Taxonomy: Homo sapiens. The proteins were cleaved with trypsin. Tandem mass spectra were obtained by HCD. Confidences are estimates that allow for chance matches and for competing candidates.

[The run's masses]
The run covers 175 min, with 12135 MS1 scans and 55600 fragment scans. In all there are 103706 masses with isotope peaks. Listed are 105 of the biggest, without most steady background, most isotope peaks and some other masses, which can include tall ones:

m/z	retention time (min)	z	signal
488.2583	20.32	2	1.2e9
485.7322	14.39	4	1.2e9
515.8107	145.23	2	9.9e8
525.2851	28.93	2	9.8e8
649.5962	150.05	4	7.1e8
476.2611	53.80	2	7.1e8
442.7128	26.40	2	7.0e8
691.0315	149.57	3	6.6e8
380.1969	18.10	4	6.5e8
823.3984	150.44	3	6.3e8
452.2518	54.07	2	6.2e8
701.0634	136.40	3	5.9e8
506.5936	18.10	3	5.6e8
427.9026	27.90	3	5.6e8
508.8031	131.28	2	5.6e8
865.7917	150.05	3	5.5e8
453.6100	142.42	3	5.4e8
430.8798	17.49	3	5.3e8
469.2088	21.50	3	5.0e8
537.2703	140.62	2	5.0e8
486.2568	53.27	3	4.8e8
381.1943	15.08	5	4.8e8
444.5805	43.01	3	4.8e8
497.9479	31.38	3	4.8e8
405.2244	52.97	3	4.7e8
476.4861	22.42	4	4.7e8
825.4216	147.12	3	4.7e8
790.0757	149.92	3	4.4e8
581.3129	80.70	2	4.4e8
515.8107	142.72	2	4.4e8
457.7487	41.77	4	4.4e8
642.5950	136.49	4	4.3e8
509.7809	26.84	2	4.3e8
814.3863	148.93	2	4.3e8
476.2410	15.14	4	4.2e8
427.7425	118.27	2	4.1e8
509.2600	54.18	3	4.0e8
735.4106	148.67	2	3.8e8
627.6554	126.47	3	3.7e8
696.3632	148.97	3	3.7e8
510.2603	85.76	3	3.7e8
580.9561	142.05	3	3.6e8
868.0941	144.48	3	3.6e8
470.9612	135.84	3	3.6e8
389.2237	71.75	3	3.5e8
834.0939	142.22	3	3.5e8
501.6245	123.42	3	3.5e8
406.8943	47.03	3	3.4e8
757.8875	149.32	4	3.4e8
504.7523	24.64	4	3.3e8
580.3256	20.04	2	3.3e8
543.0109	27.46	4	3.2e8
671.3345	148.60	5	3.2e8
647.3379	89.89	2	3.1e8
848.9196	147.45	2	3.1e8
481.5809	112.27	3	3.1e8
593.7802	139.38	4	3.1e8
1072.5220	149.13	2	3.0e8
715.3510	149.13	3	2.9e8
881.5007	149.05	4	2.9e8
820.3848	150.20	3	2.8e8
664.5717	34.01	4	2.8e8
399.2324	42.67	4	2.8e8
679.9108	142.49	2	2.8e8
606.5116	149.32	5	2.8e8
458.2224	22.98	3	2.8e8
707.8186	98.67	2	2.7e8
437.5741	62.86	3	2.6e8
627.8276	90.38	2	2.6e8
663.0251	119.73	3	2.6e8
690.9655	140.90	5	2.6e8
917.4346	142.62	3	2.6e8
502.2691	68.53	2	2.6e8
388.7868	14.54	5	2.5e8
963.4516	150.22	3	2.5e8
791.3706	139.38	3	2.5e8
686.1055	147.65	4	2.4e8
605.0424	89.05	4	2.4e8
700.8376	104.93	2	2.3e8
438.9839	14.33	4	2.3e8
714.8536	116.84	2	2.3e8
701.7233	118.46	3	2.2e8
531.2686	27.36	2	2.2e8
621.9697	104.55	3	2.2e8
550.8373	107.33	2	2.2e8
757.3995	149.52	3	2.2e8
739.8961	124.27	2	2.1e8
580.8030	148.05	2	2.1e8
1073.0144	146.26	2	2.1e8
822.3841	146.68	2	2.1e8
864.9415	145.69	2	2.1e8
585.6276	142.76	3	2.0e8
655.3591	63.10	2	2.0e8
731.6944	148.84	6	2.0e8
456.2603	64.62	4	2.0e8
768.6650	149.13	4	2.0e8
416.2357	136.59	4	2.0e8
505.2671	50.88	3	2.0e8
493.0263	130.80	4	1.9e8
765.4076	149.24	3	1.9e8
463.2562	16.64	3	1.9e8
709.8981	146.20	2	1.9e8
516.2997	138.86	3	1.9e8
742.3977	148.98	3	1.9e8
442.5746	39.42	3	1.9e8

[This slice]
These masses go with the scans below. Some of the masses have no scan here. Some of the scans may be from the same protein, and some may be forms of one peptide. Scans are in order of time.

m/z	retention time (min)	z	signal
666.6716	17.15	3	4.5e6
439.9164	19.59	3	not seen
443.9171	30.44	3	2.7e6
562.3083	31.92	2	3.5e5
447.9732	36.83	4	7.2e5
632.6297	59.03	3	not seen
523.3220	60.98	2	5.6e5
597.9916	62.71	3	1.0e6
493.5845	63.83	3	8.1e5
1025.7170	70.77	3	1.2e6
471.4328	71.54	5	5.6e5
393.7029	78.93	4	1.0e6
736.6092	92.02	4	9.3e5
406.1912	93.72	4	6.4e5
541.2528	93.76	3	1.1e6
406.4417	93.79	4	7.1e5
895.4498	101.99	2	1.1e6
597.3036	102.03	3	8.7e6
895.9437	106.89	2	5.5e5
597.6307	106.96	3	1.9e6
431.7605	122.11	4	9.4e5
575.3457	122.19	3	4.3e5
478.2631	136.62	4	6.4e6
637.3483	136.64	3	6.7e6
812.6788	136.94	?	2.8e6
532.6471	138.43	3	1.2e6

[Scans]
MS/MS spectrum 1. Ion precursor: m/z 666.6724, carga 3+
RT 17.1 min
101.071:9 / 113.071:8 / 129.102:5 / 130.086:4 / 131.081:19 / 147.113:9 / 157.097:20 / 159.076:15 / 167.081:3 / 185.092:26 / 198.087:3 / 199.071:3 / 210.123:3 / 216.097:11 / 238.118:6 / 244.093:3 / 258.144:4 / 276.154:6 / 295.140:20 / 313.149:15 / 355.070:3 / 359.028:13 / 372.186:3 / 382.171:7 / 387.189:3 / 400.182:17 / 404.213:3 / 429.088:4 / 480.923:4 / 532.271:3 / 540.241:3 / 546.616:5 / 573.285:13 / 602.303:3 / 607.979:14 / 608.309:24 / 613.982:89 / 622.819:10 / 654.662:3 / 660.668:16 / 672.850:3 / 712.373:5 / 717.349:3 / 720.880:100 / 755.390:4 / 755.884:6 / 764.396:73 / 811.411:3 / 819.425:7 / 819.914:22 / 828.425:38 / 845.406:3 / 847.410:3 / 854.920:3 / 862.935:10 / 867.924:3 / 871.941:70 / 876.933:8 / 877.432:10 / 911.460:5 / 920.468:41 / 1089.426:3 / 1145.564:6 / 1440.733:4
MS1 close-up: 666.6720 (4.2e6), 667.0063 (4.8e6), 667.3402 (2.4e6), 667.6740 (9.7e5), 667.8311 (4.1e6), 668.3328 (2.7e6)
Marked peaks:
m/z 147.113: y1 +K
m/z 276.154: y2 +E
m/z 404.213: y3 +Q
m/z 532.271: y4 +Q
m/z 717.349: y6 +GQ
m/z 845.406: y7 +Q
m/z 1145.564: y10 +GRS
m/z 573.285: y10++
m/z 622.819: y11++ +V
m/z 720.880: y13++ +PV
m/z 764.396: y14++ +S
m/z 828.425: y15++ +Q
m/z 871.941: y16++ +S
m/z 920.468: y17++ +P
m/z 613.982: y17+++
m/z 159.076: b2 +GT
m/z 129.102: y1-H2O
m/z 130.086: y1-NH3
m/z 258.144: y2-H2O
m/z 387.189: y3-NH3
m/z 712.373: y13-NH3++
m/z 755.390: y14-H2O++
m/z 755.884: y14-NH3++
m/z 819.425: y15-H2O++
m/z 819.914: y15-NH3++
m/z 862.935: y16-H2O++
m/z 911.460: y17-H2O++
m/z 238.118: b3-H2O
m/z 540.241: b6-H2O
m/z 131.081: a2
m/z 660.668: precursor-H2O+++
m/z 157.097: int(VG)
m/z 167.081: int(PS-H2O)
m/z 185.092: int(PS)
m/z 198.087: int(SQ-H2O)
m/z 216.097: int(SQ)
m/z 295.140: int(PSQ-H2O)
m/z 313.149: int(PSQ)
m/z 400.182: int(PSQS)
m/z 101.071: immonium Q
Proposed peptide: GTPSQSPVVGRSQGQQQEK 99%
Protein: Arf-GAP domain and FG repeat-containing protein 1 (AGFG1, P52594)

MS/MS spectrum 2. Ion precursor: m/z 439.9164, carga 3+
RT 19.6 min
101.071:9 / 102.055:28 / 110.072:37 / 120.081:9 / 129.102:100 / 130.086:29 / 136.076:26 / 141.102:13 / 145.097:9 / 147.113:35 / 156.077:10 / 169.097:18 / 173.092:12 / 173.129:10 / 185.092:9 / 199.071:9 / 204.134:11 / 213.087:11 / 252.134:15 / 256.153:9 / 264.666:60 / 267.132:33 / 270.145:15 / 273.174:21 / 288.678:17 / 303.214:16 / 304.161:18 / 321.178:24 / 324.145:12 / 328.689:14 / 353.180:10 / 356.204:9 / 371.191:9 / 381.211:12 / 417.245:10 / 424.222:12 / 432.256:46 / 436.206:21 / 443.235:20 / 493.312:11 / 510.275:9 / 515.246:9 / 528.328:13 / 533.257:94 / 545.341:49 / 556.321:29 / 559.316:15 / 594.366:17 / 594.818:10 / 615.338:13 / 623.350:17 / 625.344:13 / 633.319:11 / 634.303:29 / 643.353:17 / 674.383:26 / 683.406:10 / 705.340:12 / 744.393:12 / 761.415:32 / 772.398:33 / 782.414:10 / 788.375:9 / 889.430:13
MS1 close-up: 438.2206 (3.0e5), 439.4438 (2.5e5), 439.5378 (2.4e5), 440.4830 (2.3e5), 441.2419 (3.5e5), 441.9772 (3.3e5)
Marked peaks:
m/z 147.113: y1 +K
m/z 303.214: y2 +R
m/z 432.256: y3 +E
m/z 545.341: y4 +I
m/z 273.174: y4++
m/z 674.383: y5 +E
m/z 761.415: y6 +S
m/z 381.211: y6++
m/z 559.316: y9++ +RSL
m/z 623.350: y10++ +Q
m/z 356.204: b3 +AQR
m/z 443.235: b4 +S
m/z 556.321: b5 +L
m/z 643.353: b6 +S
m/z 772.398: b7 +E
m/z 129.102: y1-H2O
m/z 130.086: y1-NH3
m/z 328.689: y5-H2O++
m/z 744.393: y6-NH3
m/z 625.344: b6-H2O
m/z 528.328: a5
m/z 101.071: immonium Q
m/z 102.055: immonium E
Proposed peptide: AQRSLSEIERK selected as M+1 99%
Protein: Huntingtin-interacting protein 1 (HIP1, O00291)

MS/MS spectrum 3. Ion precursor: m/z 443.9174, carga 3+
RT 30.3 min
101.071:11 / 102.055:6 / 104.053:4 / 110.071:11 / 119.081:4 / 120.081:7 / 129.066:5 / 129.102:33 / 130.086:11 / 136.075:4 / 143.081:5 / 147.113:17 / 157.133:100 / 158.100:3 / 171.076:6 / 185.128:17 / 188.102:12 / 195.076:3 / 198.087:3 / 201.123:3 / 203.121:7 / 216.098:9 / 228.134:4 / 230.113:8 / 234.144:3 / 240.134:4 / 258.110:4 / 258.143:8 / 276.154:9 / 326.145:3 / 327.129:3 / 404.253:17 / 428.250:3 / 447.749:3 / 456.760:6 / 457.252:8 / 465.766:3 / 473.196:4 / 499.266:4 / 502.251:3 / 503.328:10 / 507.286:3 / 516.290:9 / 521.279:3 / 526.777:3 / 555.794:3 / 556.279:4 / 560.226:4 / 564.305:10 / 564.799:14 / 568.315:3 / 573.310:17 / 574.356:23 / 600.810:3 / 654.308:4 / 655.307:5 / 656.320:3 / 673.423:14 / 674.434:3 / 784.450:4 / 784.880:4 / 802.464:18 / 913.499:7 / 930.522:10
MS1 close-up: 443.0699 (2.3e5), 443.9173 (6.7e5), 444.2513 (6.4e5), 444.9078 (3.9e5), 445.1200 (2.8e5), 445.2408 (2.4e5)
Marked peaks:
m/z 147.113: y1 +K
m/z 276.154: y2 +E
m/z 404.253: y3 +K
m/z 574.356: y5 +AV
m/z 673.423: y6 +V
m/z 802.464: y7 +E
m/z 930.522: y8 +Q
m/z 465.766: y8++
m/z 516.290: y9++ +T
m/z 573.310: y10++ +N
m/z 185.128: b2 +AI
m/z 129.102: y1-H2O
m/z 130.086: y1-NH3
m/z 258.143: y2-H2O
m/z 784.450: y7-H2O
m/z 913.499: y8-NH3
m/z 456.760: y8-H2O++
m/z 457.252: y8-NH3++
m/z 507.286: y9-H2O++
m/z 564.305: y10-H2O++
m/z 564.799: y10-NH3++
m/z 157.133: a2
m/z 188.102: int(NT-CO)
m/z 198.087: int(NT-H2O)
m/z 216.098: int(NT)
m/z 228.134: int(IN)
m/z 230.113: int(TQ)
m/z 258.110: int(QE)
m/z 428.250: int(AVKE)
m/z 473.196: int(NTQE)
m/z 101.071: immonium Q
m/z 102.055: immonium E
Proposed peptide: AINTQEVAVKEK 99%
Protein: Huntingtin-interacting protein 1 (HIP1, O00291)

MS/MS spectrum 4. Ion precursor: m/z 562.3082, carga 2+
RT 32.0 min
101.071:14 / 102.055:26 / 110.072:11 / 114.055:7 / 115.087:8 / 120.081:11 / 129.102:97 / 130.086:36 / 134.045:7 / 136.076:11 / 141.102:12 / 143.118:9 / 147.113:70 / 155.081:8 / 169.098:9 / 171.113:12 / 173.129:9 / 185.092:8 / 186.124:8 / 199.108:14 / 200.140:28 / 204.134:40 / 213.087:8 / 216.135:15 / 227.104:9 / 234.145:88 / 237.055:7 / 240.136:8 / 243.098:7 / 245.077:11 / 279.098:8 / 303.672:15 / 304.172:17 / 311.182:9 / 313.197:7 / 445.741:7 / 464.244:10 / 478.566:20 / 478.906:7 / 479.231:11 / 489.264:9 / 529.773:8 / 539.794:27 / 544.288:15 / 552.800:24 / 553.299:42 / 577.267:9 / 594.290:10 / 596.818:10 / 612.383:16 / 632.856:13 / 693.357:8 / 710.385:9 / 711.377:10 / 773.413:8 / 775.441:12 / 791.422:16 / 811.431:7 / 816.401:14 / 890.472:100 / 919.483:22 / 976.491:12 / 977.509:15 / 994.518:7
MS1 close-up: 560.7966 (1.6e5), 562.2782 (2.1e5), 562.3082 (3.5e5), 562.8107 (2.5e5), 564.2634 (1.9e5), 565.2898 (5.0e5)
Marked peaks:
m/z 147.113: y1 +K
m/z 234.145: y2 +S
m/z 811.431: y7
m/z 313.197: b3 +VGR
m/z 612.383: b6 +VSI
m/z 775.441: b7 +Y
m/z 890.472: b8 +D
m/z 445.741: b8++
m/z 977.509: b9 +S
m/z 489.264: b9++
m/z 130.086: y1-NH3
m/z 216.135: y2-H2O
m/z 129.102: a2
m/z 553.299: precursor-H2O++
m/z 279.098: int(YD)
m/z 136.076: immonium Y
Proposed peptide: VGRVSIYDSK 99%
Protein: Double-stranded RNA-specific adenosine deaminase (ADAR, P55265)

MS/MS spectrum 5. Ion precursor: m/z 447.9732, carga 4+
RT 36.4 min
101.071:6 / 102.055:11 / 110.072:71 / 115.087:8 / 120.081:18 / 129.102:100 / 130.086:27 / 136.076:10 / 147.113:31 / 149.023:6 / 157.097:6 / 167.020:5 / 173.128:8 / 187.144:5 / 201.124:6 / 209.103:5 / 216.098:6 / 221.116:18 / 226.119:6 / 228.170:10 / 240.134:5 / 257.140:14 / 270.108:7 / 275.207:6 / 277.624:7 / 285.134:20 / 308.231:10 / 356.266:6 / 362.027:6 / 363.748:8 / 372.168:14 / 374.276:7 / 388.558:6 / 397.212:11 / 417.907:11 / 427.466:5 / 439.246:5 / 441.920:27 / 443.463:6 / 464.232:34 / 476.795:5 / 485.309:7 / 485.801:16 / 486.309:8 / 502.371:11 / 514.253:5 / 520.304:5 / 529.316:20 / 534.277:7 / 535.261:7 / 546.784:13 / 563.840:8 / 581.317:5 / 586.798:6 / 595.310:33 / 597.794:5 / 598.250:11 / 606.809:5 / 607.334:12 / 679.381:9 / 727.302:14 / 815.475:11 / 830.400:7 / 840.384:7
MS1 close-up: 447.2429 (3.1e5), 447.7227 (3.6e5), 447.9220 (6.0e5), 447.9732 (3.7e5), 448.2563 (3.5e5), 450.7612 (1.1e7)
Marked peaks: none made
Proposed peptide: unassigned

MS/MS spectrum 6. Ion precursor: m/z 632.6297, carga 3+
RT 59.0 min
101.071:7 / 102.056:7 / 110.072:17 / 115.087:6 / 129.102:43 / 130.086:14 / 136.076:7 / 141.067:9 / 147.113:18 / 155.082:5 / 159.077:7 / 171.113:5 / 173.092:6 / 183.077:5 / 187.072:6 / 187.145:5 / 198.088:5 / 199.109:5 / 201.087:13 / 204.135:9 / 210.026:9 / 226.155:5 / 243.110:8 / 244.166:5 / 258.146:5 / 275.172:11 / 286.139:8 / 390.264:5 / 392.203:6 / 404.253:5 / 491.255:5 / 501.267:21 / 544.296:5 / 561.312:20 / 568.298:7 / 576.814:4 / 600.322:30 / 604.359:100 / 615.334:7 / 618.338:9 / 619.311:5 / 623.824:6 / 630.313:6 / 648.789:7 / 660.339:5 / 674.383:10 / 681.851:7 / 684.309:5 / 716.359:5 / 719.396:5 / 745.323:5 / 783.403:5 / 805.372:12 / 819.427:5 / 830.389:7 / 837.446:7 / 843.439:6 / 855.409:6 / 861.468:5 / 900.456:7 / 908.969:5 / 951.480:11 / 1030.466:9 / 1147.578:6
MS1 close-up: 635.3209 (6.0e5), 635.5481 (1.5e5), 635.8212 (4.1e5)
Marked peaks:
m/z 147.113: y1 +K
m/z 204.135: y2 +G
m/z 275.172: y3 +A
m/z 501.267: y5 +PE
m/z 630.313: y6 +E
m/z 830.389: y8 +AE
m/z 1030.466: y10 +AE
m/z 648.789: y12++ +HE
m/z 684.309: y13++ +A
m/z 805.372: y15++ +LE
m/z 187.072: b2 +AD
m/z 286.139: b3 +V
m/z 129.102: y1-H2O
m/z 130.086: y1-NH3
m/z 159.077: a2
m/z 258.146: a3
m/z 102.056: immonium E
m/z 110.072: immonium H
Proposed peptide: ADVLEAHEAEAEEPEAGK selected as M+1 99%
Protein: Kinase suppressor of Ras 1 (KSR1, Q8IVT5)

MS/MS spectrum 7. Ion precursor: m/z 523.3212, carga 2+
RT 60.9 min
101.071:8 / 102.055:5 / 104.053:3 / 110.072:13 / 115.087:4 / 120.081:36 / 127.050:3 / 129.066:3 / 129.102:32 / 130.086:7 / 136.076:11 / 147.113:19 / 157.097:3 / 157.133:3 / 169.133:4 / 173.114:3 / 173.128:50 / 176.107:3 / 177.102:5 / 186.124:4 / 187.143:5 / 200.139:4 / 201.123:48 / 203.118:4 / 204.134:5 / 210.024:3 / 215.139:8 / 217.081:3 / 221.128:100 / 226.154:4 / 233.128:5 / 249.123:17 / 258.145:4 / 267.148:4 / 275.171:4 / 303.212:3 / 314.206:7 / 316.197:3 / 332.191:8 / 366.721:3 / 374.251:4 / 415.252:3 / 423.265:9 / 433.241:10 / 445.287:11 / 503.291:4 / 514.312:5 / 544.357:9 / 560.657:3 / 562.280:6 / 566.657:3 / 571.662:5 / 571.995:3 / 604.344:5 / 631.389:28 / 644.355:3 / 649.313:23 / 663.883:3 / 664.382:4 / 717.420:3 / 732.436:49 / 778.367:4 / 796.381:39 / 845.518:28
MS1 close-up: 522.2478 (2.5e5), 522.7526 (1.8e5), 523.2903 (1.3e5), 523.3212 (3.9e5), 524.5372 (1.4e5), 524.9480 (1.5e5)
Marked peaks:
m/z 147.113: y1 +K
m/z 303.212: y2 +R
m/z 374.251: y3 +A
m/z 445.287: y4 +A
m/z 544.357: y5 +V
m/z 631.389: y6 +S
m/z 316.197: y6++
m/z 732.436: y7 +T
m/z 366.721: y7++
m/z 845.518: y8 +L
m/z 423.265: y8++
m/z 201.123: b2 +SL
m/z 314.206: b3 +L
m/z 415.252: b4 +T
m/z 129.102: y1-H2O
m/z 130.086: y1-NH3
m/z 173.128: a2
m/z 514.312: precursor-H2O++
m/z 258.145: int(SVA)
Proposed peptide: SLLTSVAARK 99%
Protein: Isoleucine--tRNA ligase, mitochondrial (IARS2, Q9NSE4)

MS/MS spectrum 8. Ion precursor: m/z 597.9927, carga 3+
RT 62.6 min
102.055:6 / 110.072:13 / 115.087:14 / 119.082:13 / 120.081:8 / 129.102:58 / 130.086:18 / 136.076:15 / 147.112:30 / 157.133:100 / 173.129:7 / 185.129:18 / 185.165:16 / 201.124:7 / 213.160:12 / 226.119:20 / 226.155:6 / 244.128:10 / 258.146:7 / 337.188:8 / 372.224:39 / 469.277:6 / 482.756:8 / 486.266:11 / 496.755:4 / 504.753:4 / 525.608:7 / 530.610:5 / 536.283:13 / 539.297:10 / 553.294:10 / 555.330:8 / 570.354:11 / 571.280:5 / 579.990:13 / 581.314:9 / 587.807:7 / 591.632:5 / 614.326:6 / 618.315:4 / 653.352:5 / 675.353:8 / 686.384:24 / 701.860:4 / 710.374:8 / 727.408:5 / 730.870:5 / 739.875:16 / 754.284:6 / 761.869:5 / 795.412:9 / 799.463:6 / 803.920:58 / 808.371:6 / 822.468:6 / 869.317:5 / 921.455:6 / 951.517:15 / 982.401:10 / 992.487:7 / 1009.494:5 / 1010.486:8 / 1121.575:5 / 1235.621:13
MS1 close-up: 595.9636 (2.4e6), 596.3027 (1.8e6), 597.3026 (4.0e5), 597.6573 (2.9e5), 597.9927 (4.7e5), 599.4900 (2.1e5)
Marked peaks:
m/z 147.112: y1 +K
m/z 372.224: y3 +PQ
m/z 486.266: y4 +N
m/z 686.384: y6 +SI
m/z 799.463: y7 +L
m/z 675.353: y11++
m/z 739.875: y12++ +E
m/z 803.920: y13++ +K
m/z 536.283: y13+++
m/z 185.129: b2 +AI
m/z 992.487: b8
m/z 496.755: b8++
m/z 553.294: b9++ +L
m/z 653.352: b11++ +SI
m/z 710.374: b12++ +N
m/z 129.102: y1-H2O
m/z 130.086: y1-NH3
m/z 258.146: y2-NH3
m/z 730.870: y12-H2O++
m/z 795.412: y13-NH3++
m/z 587.807: b10-H2O++
m/z 701.860: b12-NH3++
m/z 157.133: a2
m/z 173.129: int(LS-CO)
m/z 201.124: int(LS)
m/z 226.119: int(PQ)
m/z 102.055: immonium E
m/z 136.076: immonium Y
Proposed peptide: AIKERAC[Carbamidomethyl]YLSINPQK selected as M+1 99%
Protein: Alpha-centractin (ACTR1A, P61163)

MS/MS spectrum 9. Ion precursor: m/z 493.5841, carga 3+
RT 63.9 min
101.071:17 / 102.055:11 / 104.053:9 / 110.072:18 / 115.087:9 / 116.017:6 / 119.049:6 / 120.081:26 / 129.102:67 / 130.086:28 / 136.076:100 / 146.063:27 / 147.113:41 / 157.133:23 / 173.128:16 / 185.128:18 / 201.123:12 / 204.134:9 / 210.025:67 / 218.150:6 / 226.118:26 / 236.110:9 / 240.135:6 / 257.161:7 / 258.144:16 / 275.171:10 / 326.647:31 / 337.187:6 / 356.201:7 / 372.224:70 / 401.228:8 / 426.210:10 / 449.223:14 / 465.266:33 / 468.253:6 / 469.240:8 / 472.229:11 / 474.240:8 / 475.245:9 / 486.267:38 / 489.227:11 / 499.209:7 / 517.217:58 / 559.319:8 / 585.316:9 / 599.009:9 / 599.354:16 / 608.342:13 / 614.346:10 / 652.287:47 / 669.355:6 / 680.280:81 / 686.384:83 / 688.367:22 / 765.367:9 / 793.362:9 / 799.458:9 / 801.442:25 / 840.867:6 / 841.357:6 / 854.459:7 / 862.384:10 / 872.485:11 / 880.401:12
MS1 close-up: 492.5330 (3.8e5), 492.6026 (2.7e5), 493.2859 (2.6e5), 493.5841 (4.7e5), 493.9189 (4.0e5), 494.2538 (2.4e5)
Marked peaks:
m/z 147.113: y1 +K
m/z 275.171: y2 +Q
m/z 372.224: y3 +P
m/z 486.267: y4 +N
m/z 599.354: y5 +I
m/z 686.384: y6 +S
m/z 517.217: b4
m/z 680.280: b5 +Y
m/z 793.362: b6 +L
m/z 880.401: b7 +S
m/z 129.102: y1-H2O
m/z 130.086: y1-NH3
m/z 257.161: y2-H2O
m/z 258.144: y2-NH3
m/z 468.253: y4-H2O
m/z 469.240: y4-NH3
m/z 669.355: y6-NH3
m/z 499.209: b4-H2O
m/z 862.384: b7-H2O
m/z 102.055: a1
m/z 652.287: a5
m/z 765.367: a6
m/z 173.128: int(LS-CO)
m/z 201.123: int(LS)
m/z 226.118: int(PQ)
m/z 101.071: immonium Q
m/z 136.076: immonium Y
Proposed peptide: ERAC[Carbamidomethyl]YLSINPQK 99%
Protein: Alpha-centractin (ACTR1A, P61163) (or a close relative)

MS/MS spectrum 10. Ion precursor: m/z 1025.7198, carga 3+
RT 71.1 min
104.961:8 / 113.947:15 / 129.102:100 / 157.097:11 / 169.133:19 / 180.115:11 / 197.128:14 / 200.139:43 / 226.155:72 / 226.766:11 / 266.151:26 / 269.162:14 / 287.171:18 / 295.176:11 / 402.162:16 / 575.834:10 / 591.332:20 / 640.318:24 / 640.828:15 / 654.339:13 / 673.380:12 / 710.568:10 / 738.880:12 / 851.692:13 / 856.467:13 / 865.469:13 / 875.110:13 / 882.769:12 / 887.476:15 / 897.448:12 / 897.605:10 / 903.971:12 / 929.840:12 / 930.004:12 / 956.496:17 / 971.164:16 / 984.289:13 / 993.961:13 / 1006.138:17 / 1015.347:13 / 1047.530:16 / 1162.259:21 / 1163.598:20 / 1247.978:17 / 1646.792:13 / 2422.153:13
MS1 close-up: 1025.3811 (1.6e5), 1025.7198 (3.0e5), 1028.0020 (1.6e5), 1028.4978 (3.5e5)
Marked peaks: none made
Proposed peptide: no peptide assigned

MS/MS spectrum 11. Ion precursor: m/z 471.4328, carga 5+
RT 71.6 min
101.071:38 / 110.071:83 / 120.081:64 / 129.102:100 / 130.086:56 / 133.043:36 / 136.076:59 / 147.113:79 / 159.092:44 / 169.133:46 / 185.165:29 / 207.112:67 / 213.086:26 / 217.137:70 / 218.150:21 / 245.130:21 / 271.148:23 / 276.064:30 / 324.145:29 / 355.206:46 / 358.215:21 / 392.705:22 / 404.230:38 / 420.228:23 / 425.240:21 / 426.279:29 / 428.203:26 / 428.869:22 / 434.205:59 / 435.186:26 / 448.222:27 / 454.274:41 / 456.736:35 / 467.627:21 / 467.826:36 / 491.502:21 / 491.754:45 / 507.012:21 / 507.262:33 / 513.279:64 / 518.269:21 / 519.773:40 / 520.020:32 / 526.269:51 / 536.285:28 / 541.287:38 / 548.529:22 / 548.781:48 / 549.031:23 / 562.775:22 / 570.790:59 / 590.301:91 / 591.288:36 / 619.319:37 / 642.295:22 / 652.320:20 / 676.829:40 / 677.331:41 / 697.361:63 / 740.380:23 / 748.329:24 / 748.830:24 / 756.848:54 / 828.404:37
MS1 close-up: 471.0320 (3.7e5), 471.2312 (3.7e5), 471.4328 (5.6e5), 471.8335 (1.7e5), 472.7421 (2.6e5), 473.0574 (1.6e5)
Marked peaks:
m/z 147.113: y1 +K
m/z 218.150: y2 +A
m/z 404.230: y3 +W
m/z 541.287: y4 +H
m/z 271.148: y4++
m/z 740.380: y6 +AQ
m/z 420.228: y7++ +V
m/z 526.269: y9++ +PD
m/z 276.064: b2 +C[Carbamidomethyl]D
m/z 434.205: b10+++
m/z 756.848: b12++ +PD
m/z 129.102: y1-H2O
m/z 130.086: y1-NH3
m/z 652.320: y5-NH3
m/z 642.295: b10-NH3++
m/z 748.329: b12-NH3++
m/z 133.043: a1
m/z 467.627: precursor-NH3^5
m/z 101.071: immonium Q
m/z 110.071: immonium H
m/z 159.092: immonium W
m/z 467.826: precursor-NH3^5 isotope
m/z 748.830: b12-NH3++ isotope
Proposed peptide: C[Carbamidomethyl]DLQEQRRVDPDVAQHWAK selected as M+2 90%
Protein: NF-kappa-B inhibitor-interacting Ras-like protein 2 (NKIRAS2, Q9NYR9)

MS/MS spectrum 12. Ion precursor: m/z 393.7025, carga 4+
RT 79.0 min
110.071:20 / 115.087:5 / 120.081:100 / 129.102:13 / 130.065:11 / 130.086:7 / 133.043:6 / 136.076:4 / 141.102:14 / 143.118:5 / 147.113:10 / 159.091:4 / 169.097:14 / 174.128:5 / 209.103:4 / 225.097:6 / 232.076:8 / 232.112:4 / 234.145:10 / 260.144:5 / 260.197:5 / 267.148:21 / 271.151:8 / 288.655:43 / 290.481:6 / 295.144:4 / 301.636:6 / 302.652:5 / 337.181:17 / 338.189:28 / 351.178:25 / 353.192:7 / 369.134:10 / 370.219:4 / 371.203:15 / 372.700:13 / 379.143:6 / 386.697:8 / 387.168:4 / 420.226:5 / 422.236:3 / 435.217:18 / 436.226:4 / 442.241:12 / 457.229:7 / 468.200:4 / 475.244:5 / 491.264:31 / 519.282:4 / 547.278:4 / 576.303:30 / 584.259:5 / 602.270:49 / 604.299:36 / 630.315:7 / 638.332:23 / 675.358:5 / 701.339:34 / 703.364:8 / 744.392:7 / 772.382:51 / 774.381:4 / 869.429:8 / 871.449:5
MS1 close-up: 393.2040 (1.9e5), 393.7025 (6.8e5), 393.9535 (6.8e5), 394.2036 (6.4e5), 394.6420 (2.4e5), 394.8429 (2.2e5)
Marked peaks:
m/z 147.113: y1 +K
m/z 234.145: y2 +S
m/z 371.203: y3 +H
m/z 442.241: y4 +A
m/z 602.270: y5 +C[Carbamidomethyl]
m/z 301.636: y5++
m/z 701.339: y6 +V
m/z 351.178: y6++
m/z 772.382: y7 +A
m/z 386.697: y7++
m/z 869.429: y8 +P
m/z 435.217: y8++
m/z 290.481: y8+++
m/z 370.219: b4
m/z 703.364: b6 +WF
m/z 871.449: b8 +PA
m/z 436.226: b8++
m/z 130.086: y1-NH3
m/z 584.259: y5-H2O
m/z 353.192: b4-NH3
m/z 129.102: a2
m/z 141.102: int(PA-CO)
m/z 169.097: int(PA)
m/z 209.103: int(AH)
m/z 225.097: int(HS)
m/z 232.076: int(C[Carbamidomethyl]A)
m/z 271.151: int(GGR)
m/z 369.134: int(C[Carbamidomethyl]AH)
m/z 457.229: int(GGRW)
m/z 468.200: int(VC[Carbamidomethyl]AH)
m/z 547.278: int(GRWF)
m/z 110.071: immonium H
m/z 120.081: immonium F
m/z 133.043: immonium C(cam)
m/z 159.091: immonium W
Proposed peptide: VGGRWFPAVC[Carbamidomethyl]AHSK 99%
Protein: Double-stranded RNA-specific adenosine deaminase (ADAR, P55265)

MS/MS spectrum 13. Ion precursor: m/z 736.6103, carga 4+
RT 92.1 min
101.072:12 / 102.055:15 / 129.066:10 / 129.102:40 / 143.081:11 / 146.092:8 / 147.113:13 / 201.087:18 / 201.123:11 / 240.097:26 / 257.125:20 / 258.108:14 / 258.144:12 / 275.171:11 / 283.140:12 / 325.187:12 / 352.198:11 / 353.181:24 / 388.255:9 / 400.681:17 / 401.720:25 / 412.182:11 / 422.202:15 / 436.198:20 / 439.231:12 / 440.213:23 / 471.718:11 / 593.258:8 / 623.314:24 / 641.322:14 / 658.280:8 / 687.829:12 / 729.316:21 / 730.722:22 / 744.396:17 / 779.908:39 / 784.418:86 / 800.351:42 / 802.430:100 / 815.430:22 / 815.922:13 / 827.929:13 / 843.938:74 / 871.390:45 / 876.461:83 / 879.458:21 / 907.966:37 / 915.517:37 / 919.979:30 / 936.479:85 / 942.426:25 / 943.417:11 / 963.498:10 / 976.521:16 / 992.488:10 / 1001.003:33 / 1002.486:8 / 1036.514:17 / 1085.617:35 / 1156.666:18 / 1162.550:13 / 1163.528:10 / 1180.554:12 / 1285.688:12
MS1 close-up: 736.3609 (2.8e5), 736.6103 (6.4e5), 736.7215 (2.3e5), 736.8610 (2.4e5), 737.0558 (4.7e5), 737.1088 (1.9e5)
Marked peaks:
m/z 147.113: y1 +K
m/z 275.171: y2 +Q
m/z 388.255: y3 +L
m/z 744.396: y13++
m/z 779.908: y14++ +A
m/z 815.430: y15++ +A
m/z 843.938: y16++ +G
m/z 879.458: y17++ +A
m/z 907.966: y18++ +G
m/z 936.479: y19++ +G
m/z 1001.003: y20++ +E
m/z 1036.514: y21++ +A
m/z 258.144: b2 +KE
m/z 658.280: b8
m/z 729.316: b9 +A
m/z 800.351: b10 +A
m/z 400.681: b10++
m/z 871.390: b11 +A
m/z 436.198: b11++
m/z 942.426: b12 +A
m/z 471.718: b12++
m/z 593.258: b15++ +EGG
m/z 129.102: y1-H2O
m/z 992.488: y20-NH3++
m/z 412.182: b5-NH3
m/z 129.066: int(GA)
m/z 143.081: int(AA)
m/z 201.087: int(AE)
m/z 257.125: int(QQ)
m/z 258.108: int(DAA)
m/z 101.072: immonium Q
m/z 102.055: immonium E
Proposed peptide: KEGGGGGDAAAAEGGAGAAASRALQQC[Carbamidomethyl]GQLQK selected as M+1 99%
Protein: Kinase suppressor of Ras 1 (KSR1, Q8IVT5)

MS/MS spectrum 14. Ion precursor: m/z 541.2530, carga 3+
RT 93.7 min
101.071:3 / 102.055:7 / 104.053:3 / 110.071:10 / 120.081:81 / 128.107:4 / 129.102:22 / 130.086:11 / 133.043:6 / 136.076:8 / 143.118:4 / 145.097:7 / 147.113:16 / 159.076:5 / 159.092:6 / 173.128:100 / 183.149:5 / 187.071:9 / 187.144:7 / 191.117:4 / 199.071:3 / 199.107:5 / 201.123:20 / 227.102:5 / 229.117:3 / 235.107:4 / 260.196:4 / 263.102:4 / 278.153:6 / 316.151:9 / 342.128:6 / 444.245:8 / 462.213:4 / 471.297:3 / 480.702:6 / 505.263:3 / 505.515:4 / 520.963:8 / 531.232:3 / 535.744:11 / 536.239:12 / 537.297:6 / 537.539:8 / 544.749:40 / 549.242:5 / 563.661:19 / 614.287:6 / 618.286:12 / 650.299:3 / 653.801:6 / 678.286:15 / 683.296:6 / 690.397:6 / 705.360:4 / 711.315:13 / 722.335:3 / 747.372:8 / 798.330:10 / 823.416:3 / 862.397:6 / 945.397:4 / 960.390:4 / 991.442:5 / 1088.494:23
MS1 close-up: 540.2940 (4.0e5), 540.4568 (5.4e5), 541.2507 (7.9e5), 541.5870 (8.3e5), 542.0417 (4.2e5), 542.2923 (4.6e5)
Marked peaks:
m/z 147.113: y1 +K
m/z 747.372: y5
m/z 862.397: y6 +D
m/z 991.442: y7 +E
m/z 1088.494: y8 +P
m/z 544.749: y8++
m/z 618.286: y9++ +F
m/z 653.801: y10++ +A
m/z 711.315: y11++ +D
m/z 201.123: b2 +SL
m/z 316.151: b3 +D
m/z 129.102: y1-H2O
m/z 130.086: y1-NH3
m/z 535.744: y8-H2O++
m/z 536.239: y8-NH3++
m/z 173.128: a2
m/z 159.076: int(DA-CO)
m/z 187.071: int(DA)
m/z 199.107: int(PE-CO)
m/z 227.102: int(PE)
m/z 229.117: int(LD)
m/z 235.107: int(DF-CO)
m/z 263.102: int(DF)
m/z 342.128: int(PED)
m/z 102.055: immonium E
m/z 110.071: immonium H
m/z 120.081: immonium F
m/z 133.043: immonium C(cam)
Proposed peptide: SLDAFPEDFC[Carbamidomethyl]RHK 99%
Protein: N-terminal kinase-like protein (SCYL1, Q96KG9)
Likely interfering peptide: RM[Oxidation]TGSEFDFEEMK, charge 3, m/z 541.57; its peaks: y2 278.153, b4 462.213, b5 549.242, b6 678.286, y6 798.330, y7 945.397

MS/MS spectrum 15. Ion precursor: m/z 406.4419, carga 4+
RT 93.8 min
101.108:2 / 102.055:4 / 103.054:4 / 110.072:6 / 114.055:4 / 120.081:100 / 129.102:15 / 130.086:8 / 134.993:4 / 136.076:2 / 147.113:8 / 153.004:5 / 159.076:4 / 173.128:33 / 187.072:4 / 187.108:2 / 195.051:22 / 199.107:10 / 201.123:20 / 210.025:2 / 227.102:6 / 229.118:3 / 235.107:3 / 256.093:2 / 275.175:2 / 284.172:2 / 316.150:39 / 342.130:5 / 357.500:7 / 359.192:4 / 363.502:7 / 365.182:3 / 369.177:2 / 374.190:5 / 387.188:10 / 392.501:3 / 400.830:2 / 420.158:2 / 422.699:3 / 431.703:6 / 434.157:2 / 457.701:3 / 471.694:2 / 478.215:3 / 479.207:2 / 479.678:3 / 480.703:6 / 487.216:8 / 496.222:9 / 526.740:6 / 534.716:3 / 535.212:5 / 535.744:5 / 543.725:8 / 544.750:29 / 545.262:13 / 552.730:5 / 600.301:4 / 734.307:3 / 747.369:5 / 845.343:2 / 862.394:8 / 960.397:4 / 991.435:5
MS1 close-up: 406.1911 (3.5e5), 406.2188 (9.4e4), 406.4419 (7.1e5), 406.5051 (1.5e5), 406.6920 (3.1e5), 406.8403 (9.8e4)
Marked peaks:
m/z 147.113: y1 +K
m/z 284.172: y2 +H
m/z 600.301: y4 +C[Carbamidomethyl]R
m/z 747.369: y5 +F
m/z 374.190: y5++
m/z 862.394: y6 +D
m/z 431.703: y6++
m/z 991.435: y7 +E
m/z 496.222: y7++
m/z 544.750: y8++ +P
m/z 363.502: y8+++
m/z 201.123: b2 +SL
m/z 316.150: b3 +D
m/z 387.188: b4 +A
m/z 129.102: y1-H2O
m/z 130.086: y1-NH3
m/z 422.699: y6-H2O++
m/z 487.216: y7-H2O++
m/z 535.744: y8-H2O++
m/z 369.177: b4-H2O
m/z 173.128: a2
m/z 359.192: a4
m/z 159.076: int(DA-CO)
m/z 187.072: int(DA)
m/z 199.107: int(PE-CO)
m/z 227.102: int(PE)
m/z 229.118: int(LD)
m/z 342.130: int(PED)
m/z 101.108: immonium K
m/z 102.055: immonium E
m/z 110.072: immonium H
m/z 120.081: immonium F
Proposed peptide: SLDAFPEDFC[Carbamidomethyl]RHK selected as M+1 99%
Protein: N-terminal kinase-like protein (SCYL1, Q96KG9)

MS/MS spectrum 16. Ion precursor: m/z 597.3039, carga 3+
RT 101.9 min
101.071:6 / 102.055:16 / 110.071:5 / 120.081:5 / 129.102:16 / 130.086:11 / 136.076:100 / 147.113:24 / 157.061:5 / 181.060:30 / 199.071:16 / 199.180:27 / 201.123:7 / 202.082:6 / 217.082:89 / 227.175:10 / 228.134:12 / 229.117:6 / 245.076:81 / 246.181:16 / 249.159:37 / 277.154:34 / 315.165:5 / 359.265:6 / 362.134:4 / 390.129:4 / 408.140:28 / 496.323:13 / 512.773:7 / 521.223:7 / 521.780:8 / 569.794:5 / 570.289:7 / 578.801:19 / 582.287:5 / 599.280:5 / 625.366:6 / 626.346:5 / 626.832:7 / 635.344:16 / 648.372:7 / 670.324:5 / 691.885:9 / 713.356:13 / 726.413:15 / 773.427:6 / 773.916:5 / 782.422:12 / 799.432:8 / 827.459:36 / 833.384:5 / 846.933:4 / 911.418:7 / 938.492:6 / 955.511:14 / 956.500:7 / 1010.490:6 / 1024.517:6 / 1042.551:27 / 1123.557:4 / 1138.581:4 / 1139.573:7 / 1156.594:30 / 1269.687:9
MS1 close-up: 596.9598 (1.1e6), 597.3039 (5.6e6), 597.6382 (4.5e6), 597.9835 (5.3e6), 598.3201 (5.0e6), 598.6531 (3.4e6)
Marked peaks:
m/z 147.113: y1 +K
m/z 246.181: y2 +V
m/z 359.265: y3 +I
m/z 496.323: y4 +H
m/z 625.366: y5 +E
m/z 726.413: y6 +T
m/z 827.459: y7 +T
m/z 955.511: y8 +Q
m/z 1042.551: y9 +S
m/z 521.780: y9++
m/z 1156.594: y10 +N
m/z 578.801: y10++
m/z 1269.687: y11 +I
m/z 635.344: y11++
m/z 691.885: y12++ +L
m/z 245.076: b2 +DE
m/z 408.140: b3 +Y
m/z 521.223: b4 +L
m/z 129.102: y1-H2O
m/z 130.086: y1-NH3
m/z 938.492: y8-NH3
m/z 512.773: y9-H2O++
m/z 1138.581: y10-H2O
m/z 1139.573: y10-NH3
m/z 569.794: y10-H2O++
m/z 570.289: y10-NH3++
m/z 626.832: y11-NH3++
m/z 390.129: b3-H2O
m/z 217.082: a2
m/z 199.180: int(LI-CO)
m/z 202.082: int(NS)
m/z 227.175: int(LI)
m/z 228.134: int(IN)
m/z 249.159: int(YL-CO)
m/z 277.154: int(YL)
m/z 315.165: int(INS)
m/z 101.071: immonium Q
m/z 102.055: immonium E
m/z 110.071: immonium H
m/z 136.076: immonium Y
Proposed peptide: DEYLINSQTTEHIVK 99%
Protein: Isoleucine--tRNA ligase, mitochondrial (IARS2, Q9NSE4)

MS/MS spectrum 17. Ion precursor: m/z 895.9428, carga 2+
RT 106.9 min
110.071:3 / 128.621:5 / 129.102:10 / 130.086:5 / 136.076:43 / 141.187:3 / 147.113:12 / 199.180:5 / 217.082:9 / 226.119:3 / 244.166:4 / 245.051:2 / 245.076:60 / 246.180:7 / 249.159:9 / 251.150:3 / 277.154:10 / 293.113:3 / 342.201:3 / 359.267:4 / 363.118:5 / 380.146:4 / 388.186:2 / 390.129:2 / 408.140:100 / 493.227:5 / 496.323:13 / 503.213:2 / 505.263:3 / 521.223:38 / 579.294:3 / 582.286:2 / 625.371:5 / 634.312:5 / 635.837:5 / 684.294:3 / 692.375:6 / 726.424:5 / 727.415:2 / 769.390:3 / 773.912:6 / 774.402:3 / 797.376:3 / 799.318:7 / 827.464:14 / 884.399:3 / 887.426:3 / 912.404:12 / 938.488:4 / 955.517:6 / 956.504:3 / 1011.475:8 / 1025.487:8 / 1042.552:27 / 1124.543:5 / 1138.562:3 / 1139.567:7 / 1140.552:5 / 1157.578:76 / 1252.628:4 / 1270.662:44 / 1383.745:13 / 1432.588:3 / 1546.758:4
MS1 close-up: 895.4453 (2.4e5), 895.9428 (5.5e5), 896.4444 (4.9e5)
Compared with scan 16, the neutral mass is about 0.98 Da heavier. Recurring here: that scan's y2, y3, y4, y5, y6, y7, y8 and y9. Moved by the same mass, divided by the ion's charge: scan 16's y10 to 1157.578, y10++ to 579.294, y11 to 1270.662, y11++ to 635.837, y12++ to 692.375.
Marked peaks:
m/z 147.113: y1 +K
m/z 246.180: y2 +V
m/z 359.267: y3 +I
m/z 496.323: y4 +H
m/z 625.371: y5 +E
m/z 726.424: y6 +T
m/z 827.464: y7 +T
m/z 955.517: y8 +Q
m/z 1042.552: y9 +S
m/z 1157.578: y10 +N[Deamidated]
m/z 579.294: y10++
m/z 1270.662: y11 +I
m/z 635.837: y11++
m/z 1383.745: y12 +L
m/z 692.375: y12++
m/z 773.912: y13++ +Y
m/z 245.076: b2 +DE
m/z 408.140: b3 +Y
m/z 521.223: b4 +L
m/z 634.312: b5 +I
m/z 129.102: y1-H2O
m/z 130.086: y1-NH3
m/z 938.488: y8-NH3
m/z 1139.567: y10-H2O
m/z 1140.552: y10-NH3
m/z 390.129: b3-H2O
m/z 503.213: b4-H2O
m/z 217.082: a2
m/z 380.146: a3
m/z 493.227: a4
m/z 887.426: precursor-NH3++
m/z 249.159: int(YL-CO)
m/z 251.150: int(HI)
m/z 277.154: int(YL)
m/z 293.113: int(EY)
m/z 342.201: int(LIN[Deamidated])
m/z 505.263: int(YLIN[Deamidated])
m/z 110.071: immonium H
m/z 136.076: immonium Y
Proposed peptide: DEYLIN[Deamidated]SQTTEHIVK 99%
Protein: Isoleucine--tRNA ligase, mitochondrial (IARS2, Q9NSE4)

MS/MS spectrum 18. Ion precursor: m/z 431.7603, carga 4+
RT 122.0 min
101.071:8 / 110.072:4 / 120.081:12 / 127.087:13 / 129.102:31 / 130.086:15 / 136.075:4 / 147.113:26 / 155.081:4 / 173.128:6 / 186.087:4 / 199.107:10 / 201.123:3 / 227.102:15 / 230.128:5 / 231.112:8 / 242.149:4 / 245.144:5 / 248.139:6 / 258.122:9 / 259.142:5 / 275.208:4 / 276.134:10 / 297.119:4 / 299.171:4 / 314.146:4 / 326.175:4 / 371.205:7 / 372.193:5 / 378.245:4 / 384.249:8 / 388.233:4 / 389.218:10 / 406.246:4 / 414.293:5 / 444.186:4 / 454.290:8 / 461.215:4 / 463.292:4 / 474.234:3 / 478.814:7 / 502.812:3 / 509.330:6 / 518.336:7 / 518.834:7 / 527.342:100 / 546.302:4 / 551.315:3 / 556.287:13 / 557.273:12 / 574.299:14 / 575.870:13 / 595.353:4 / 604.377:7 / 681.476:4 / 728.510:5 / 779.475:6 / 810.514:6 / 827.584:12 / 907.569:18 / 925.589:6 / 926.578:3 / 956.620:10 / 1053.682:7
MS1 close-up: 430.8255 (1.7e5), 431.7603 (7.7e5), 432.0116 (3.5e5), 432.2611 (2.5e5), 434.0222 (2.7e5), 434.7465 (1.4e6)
Marked peaks:
m/z 147.113: y1 +K
m/z 275.208: y2 +K
m/z 728.510: y6
m/z 827.584: y7 +V
m/z 414.293: y7++
m/z 956.620: y8 +E
m/z 478.814: y8++
m/z 1053.682: y9 +P
m/z 527.342: y9++
m/z 575.870: y10++ +P
m/z 384.249: y10+++
m/z 604.377: y11++ +G
m/z 276.134: b2 +QF
m/z 389.218: b3 +I
m/z 574.299: b5 +QG
m/z 129.102: y1-H2O
m/z 130.086: y1-NH3
m/z 518.336: y9-H2O++
m/z 518.834: y9-NH3++
m/z 258.122: b2-H2O
m/z 371.205: b3-H2O
m/z 372.193: b3-NH3
m/z 556.287: b5-H2O
m/z 557.273: b5-NH3
m/z 101.071: a1
m/z 248.139: a2
m/z 546.302: a5
m/z 127.087: int(GP-CO)
m/z 155.081: int(GP)
m/z 186.087: int(QG)
m/z 199.107: int(PE-CO)
m/z 227.102: int(PE)
m/z 242.149: int(IQ)
m/z 299.171: int(IQG)
m/z 595.353: int(PEVIR)
m/z 120.081: immonium F
Proposed peptide: QFIQGPPEVIRALKK 99%
Protein: Ethylmalonyl-CoA decarboxylase (ECHDC1, Q9NTX5)

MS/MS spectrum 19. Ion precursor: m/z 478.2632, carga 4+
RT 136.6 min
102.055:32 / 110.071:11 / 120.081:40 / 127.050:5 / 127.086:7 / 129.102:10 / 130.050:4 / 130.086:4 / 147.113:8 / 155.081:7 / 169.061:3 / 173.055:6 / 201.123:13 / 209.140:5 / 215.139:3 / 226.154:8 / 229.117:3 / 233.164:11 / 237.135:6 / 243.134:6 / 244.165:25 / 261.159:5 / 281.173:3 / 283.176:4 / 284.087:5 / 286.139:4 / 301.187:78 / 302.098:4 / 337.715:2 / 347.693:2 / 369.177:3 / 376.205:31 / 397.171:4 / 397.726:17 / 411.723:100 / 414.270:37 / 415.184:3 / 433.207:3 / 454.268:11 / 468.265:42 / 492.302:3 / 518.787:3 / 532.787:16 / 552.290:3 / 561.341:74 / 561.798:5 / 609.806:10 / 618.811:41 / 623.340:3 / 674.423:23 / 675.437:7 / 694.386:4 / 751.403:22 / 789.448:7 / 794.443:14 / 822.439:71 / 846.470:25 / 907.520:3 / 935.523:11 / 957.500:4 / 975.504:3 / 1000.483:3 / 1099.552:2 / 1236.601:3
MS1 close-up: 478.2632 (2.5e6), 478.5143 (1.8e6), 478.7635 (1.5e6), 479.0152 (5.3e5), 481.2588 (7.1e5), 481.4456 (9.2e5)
Marked peaks:
m/z 147.113: y1 +K
m/z 244.165: y2 +P
m/z 301.187: y3 +G
m/z 414.270: y4 +I
m/z 561.341: y5 +F
m/z 281.173: y5++
m/z 674.423: y6 +I
m/z 337.715: y6++
m/z 789.448: y7 +D
m/z 846.470: y8 +G
m/z 237.135: b2 +HV
m/z 492.302: b4 +RV
m/z 623.340: b5 +M
m/z 694.386: b6 +A
m/z 347.693: b6++
m/z 751.403: b7 +G
m/z 376.205: b7++
m/z 822.439: b8 +A
m/z 411.723: b8++
m/z 935.523: b9 +L
m/z 468.265: b9++
m/z 532.787: b10++ +E
m/z 618.811: b12++ +GD
m/z 129.102: y1-H2O
m/z 130.086: y1-NH3
m/z 226.154: y2-H2O
m/z 283.176: y3-H2O
m/z 957.500: y9-H2O
m/z 552.290: b11-H2O++
m/z 609.806: b12-H2O++
m/z 209.140: a2
m/z 794.443: a8
m/z 127.086: int(GP-CO)
m/z 155.081: int(GP)
m/z 173.055: int(GD)
m/z 201.123: int(DI-CO)
m/z 215.139: int(LE-CO)
m/z 229.117: int(DI)
m/z 233.164: int(IF-CO)
m/z 243.134: int(LE)
m/z 261.159: int(IF)
m/z 284.087: int(EGD-H2O)
m/z 286.139: int(GDI)
m/z 302.098: int(EGD)
m/z 415.184: int(LEGD)
m/z 433.207: int(GDIF)
m/z 102.055: immonium E
m/z 110.071: immonium H
m/z 120.081: immonium F
Proposed peptide: HVRVMAGALEGDIFIGPK 99%
Protein: Alpha-centractin (ACTR1A, P61163)

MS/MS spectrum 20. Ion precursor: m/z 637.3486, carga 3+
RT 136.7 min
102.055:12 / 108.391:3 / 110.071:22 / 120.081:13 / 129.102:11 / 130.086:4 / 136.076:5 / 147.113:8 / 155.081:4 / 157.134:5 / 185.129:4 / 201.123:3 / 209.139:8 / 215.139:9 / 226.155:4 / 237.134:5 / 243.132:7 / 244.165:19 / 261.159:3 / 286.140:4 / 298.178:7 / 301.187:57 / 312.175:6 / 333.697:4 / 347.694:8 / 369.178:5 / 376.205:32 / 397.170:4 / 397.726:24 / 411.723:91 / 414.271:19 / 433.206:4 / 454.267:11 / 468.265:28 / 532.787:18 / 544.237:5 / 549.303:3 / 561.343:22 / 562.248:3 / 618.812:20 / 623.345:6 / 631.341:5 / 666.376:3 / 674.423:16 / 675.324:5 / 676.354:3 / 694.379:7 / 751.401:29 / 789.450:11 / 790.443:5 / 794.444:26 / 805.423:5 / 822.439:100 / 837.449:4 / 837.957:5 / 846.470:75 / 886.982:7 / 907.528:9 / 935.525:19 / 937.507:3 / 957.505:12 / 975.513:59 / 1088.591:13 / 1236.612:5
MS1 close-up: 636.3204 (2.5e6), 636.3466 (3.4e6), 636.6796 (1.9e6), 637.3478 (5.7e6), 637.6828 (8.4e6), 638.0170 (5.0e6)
Same neutral mass as scan 19, in a different charge state and at about the same time. The peaks in common include scan 19's y1, y2, y3, y4, y5, y6, y7 and y8.
Marked peaks:
m/z 147.113: y1 +K
m/z 244.165: y2 +P
m/z 301.187: y3 +G
m/z 414.271: y4 +I
m/z 561.343: y5 +F
m/z 674.423: y6 +I
m/z 789.450: y7 +D
m/z 846.470: y8 +G
m/z 975.513: y9 +E
m/z 1088.591: y10 +L
m/z 837.449: y16++
m/z 886.982: y17++ +V
m/z 237.134: b2 +HV
m/z 623.345: b5 +RVM
m/z 312.175: b5++
m/z 694.379: b6 +A
m/z 347.694: b6++
m/z 751.401: b7 +G
m/z 376.205: b7++
m/z 822.439: b8 +A
m/z 411.723: b8++
m/z 935.525: b9 +L
m/z 468.265: b9++
m/z 532.787: b10++ +E
m/z 1236.612: b12 +GD
m/z 618.812: b12++
m/z 805.423: b15++ +IFI
m/z 129.102: y1-H2O
m/z 130.086: y1-NH3
m/z 226.155: y2-H2O
m/z 957.505: y9-H2O
m/z 209.139: a2
m/z 794.444: a8
m/z 907.528: a9
m/z 631.341: precursor-H2O+++
m/z 155.081: int(GP)
m/z 157.134: int(AL-CO)
m/z 185.129: int(AL)
m/z 215.139: int(LE-CO)
m/z 243.132: int(LE)
m/z 261.159: int(IF)
m/z 286.140: int(GDI)
m/z 433.206: int(GDIF)
m/z 102.055: immonium E
m/z 110.071: immonium H
m/z 120.081: immonium F
m/z 837.957: y16++ isotope
Proposed peptide: HVRVMAGALEGDIFIGPK 99%
Protein: Alpha-centractin (ACTR1A, P61163)

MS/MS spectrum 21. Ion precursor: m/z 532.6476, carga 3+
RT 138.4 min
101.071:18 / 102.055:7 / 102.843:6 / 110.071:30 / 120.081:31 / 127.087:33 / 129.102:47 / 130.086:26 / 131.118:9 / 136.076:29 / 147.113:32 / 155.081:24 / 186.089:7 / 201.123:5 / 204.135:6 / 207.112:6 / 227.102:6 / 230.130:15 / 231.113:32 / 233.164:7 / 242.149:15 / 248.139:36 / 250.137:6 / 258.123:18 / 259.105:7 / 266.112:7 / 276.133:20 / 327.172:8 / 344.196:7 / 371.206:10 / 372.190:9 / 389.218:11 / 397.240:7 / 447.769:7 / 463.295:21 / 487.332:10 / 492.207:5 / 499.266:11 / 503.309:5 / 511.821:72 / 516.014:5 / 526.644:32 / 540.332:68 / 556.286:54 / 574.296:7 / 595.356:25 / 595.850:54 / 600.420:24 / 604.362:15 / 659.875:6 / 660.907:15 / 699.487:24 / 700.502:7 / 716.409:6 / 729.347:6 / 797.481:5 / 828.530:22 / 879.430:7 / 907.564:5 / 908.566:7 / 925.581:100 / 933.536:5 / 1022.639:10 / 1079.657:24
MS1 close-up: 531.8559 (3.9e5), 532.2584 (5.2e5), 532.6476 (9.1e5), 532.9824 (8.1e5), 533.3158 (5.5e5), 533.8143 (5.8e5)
Relative to scan 18, the neutral mass is about 128.09 Da lighter. Recurring here: scan 18's b2, b3, b5 and y1. Moved by the same mass, divided by the ion's charge: that scan's y6 to 600.420 (y5 here), y7 to 699.487 (y6 here), y8 to 828.530 (y7 here), y9 to 925.581 (y8 here), y9++ to 463.295 (y8++ here).
Marked peaks:
m/z 147.113: y1 +K
m/z 487.332: y4 +RAL
m/z 600.420: y5 +I
m/z 699.487: y6 +V
m/z 828.530: y7 +E
m/z 925.581: y8 +P
m/z 463.295: y8++
m/z 1022.639: y9 +P
m/z 511.821: y9++
m/z 1079.657: y10 +G
m/z 540.332: y10++
m/z 604.362: y11++ +Q
m/z 660.907: y12++ +I
m/z 276.133: b2 +QF
m/z 389.218: b3 +I
m/z 574.296: b5 +QG
m/z 129.102: y1-H2O
m/z 130.086: y1-NH3
m/z 907.564: y8-H2O
m/z 503.309: y9-NH3++
m/z 595.356: y11-H2O++
m/z 595.850: y11-NH3++
m/z 258.123: b2-H2O
m/z 259.105: b2-NH3
m/z 371.206: b3-H2O
m/z 372.190: b3-NH3
m/z 499.266: b4-H2O
m/z 556.286: b5-H2O
m/z 879.430: b8-H2O
m/z 716.409: b13-H2O++
m/z 101.071: a1
m/z 248.139: a2
m/z 526.644: precursor-H2O+++
m/z 127.087: int(GP-CO)
m/z 155.081: int(GP)
m/z 186.089: int(QG)
m/z 227.102: int(PE)
m/z 242.149: int(IQ)
m/z 102.055: immonium E
m/z 120.081: immonium F
Proposed peptide: QFIQGPPEVIRALK 99%
Protein: Ethylmalonyl-CoA decarboxylase (ECHDC1, Q9NTX5)

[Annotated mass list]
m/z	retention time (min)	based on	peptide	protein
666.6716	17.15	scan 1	GTPSQSPVVGRSQGQQQEK	AGFG1
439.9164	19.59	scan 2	AQRSLSEIERK selected as M+1	HIP1
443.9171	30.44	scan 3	AINTQEVAVKEK	HIP1
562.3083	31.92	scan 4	VGRVSIYDSK	ADAR
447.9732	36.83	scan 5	unassigned	-
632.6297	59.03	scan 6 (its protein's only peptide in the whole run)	ADVLEAHEAEAEEPEAGK selected as M+1	KSR1 (rests on one peptide)
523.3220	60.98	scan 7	SLLTSVAARK	IARS2
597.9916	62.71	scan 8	AIKERAC[Carbamidomethyl]YLSINPQK selected as M+1	ACTR1A
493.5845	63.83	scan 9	ERAC[Carbamidomethyl]YLSINPQK	ACTR1A (or a close relative)
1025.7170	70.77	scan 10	unassigned	-
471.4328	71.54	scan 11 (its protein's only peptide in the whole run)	C[Carbamidomethyl]DLQEQRRVDPDVAQHWAK selected as M+2	NKIRAS2 (rests on one peptide)
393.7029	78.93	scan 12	VGGRWFPAVC[Carbamidomethyl]AHSK	ADAR
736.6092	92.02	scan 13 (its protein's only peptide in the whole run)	KEGGGGGDAAAAEGGAGAAASRALQQC[Carbamidomethyl]GQLQK selected as M+1	KSR1 (rests on one peptide)
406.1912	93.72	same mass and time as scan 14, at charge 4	SLDAFPEDFC[Carbamidomethyl]RHK	SCYL1
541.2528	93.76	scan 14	SLDAFPEDFC[Carbamidomethyl]RHK	SCYL1
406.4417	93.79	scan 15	SLDAFPEDFC[Carbamidomethyl]RHK selected as M+1	SCYL1
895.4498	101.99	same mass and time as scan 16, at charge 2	DEYLINSQTTEHIVK	IARS2
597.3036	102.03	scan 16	DEYLINSQTTEHIVK	IARS2
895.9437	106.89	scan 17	DEYLIN[Deamidated]SQTTEHIVK	IARS2
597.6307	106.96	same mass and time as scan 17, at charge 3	DEYLIN[Deamidated]SQTTEHIVK	IARS2
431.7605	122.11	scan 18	QFIQGPPEVIRALKK	ECHDC1
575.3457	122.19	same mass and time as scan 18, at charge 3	QFIQGPPEVIRALKK	ECHDC1
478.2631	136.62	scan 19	HVRVMAGALEGDIFIGPK	ACTR1A
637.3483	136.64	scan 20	HVRVMAGALEGDIFIGPK	ACTR1A
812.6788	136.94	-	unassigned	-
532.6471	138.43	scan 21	QFIQGPPEVIRALK	ECHDC1

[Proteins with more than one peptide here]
- Scans 2 and 3: 2 peptides of Huntingtin-interacting protein 1 (HIP1, O00291). These scans cover residues 47-58 and 450-460 of its 1037 residues.
- Scans 4 and 12: 2 peptides of Double-stranded RNA-specific adenosine deaminase (ADAR, P55265). These scans cover residues 764-777 and 1106-1115 of its 1226 residues.
- Scans 6 and 13: 2 peptides of Kinase suppressor of Ras 1 (KSR1, Q8IVT5). These scans cover residues 15-46 and 551-568 of its 923 residues.
- Scans 7, 16 and 17: 2 peptides of Isoleucine--tRNA ligase, mitochondrial (IARS2, Q9NSE4). These scans cover residues 541-555 and 635-644 of its 1012 residues.
- Scans 8, 9, 19 and 20: 3 peptides of Alpha-centractin (ACTR1A, P61163). These scans cover residues 44-61 and 216-230 of its 376 residues. 1 of the peptides could also come from a close relative.
- Scans 18 and 21: 2 peptides of Ethylmalonyl-CoA decarboxylase (ECHDC1, Q9NTX5). These scans cover residues 251-265 of its 307 residues.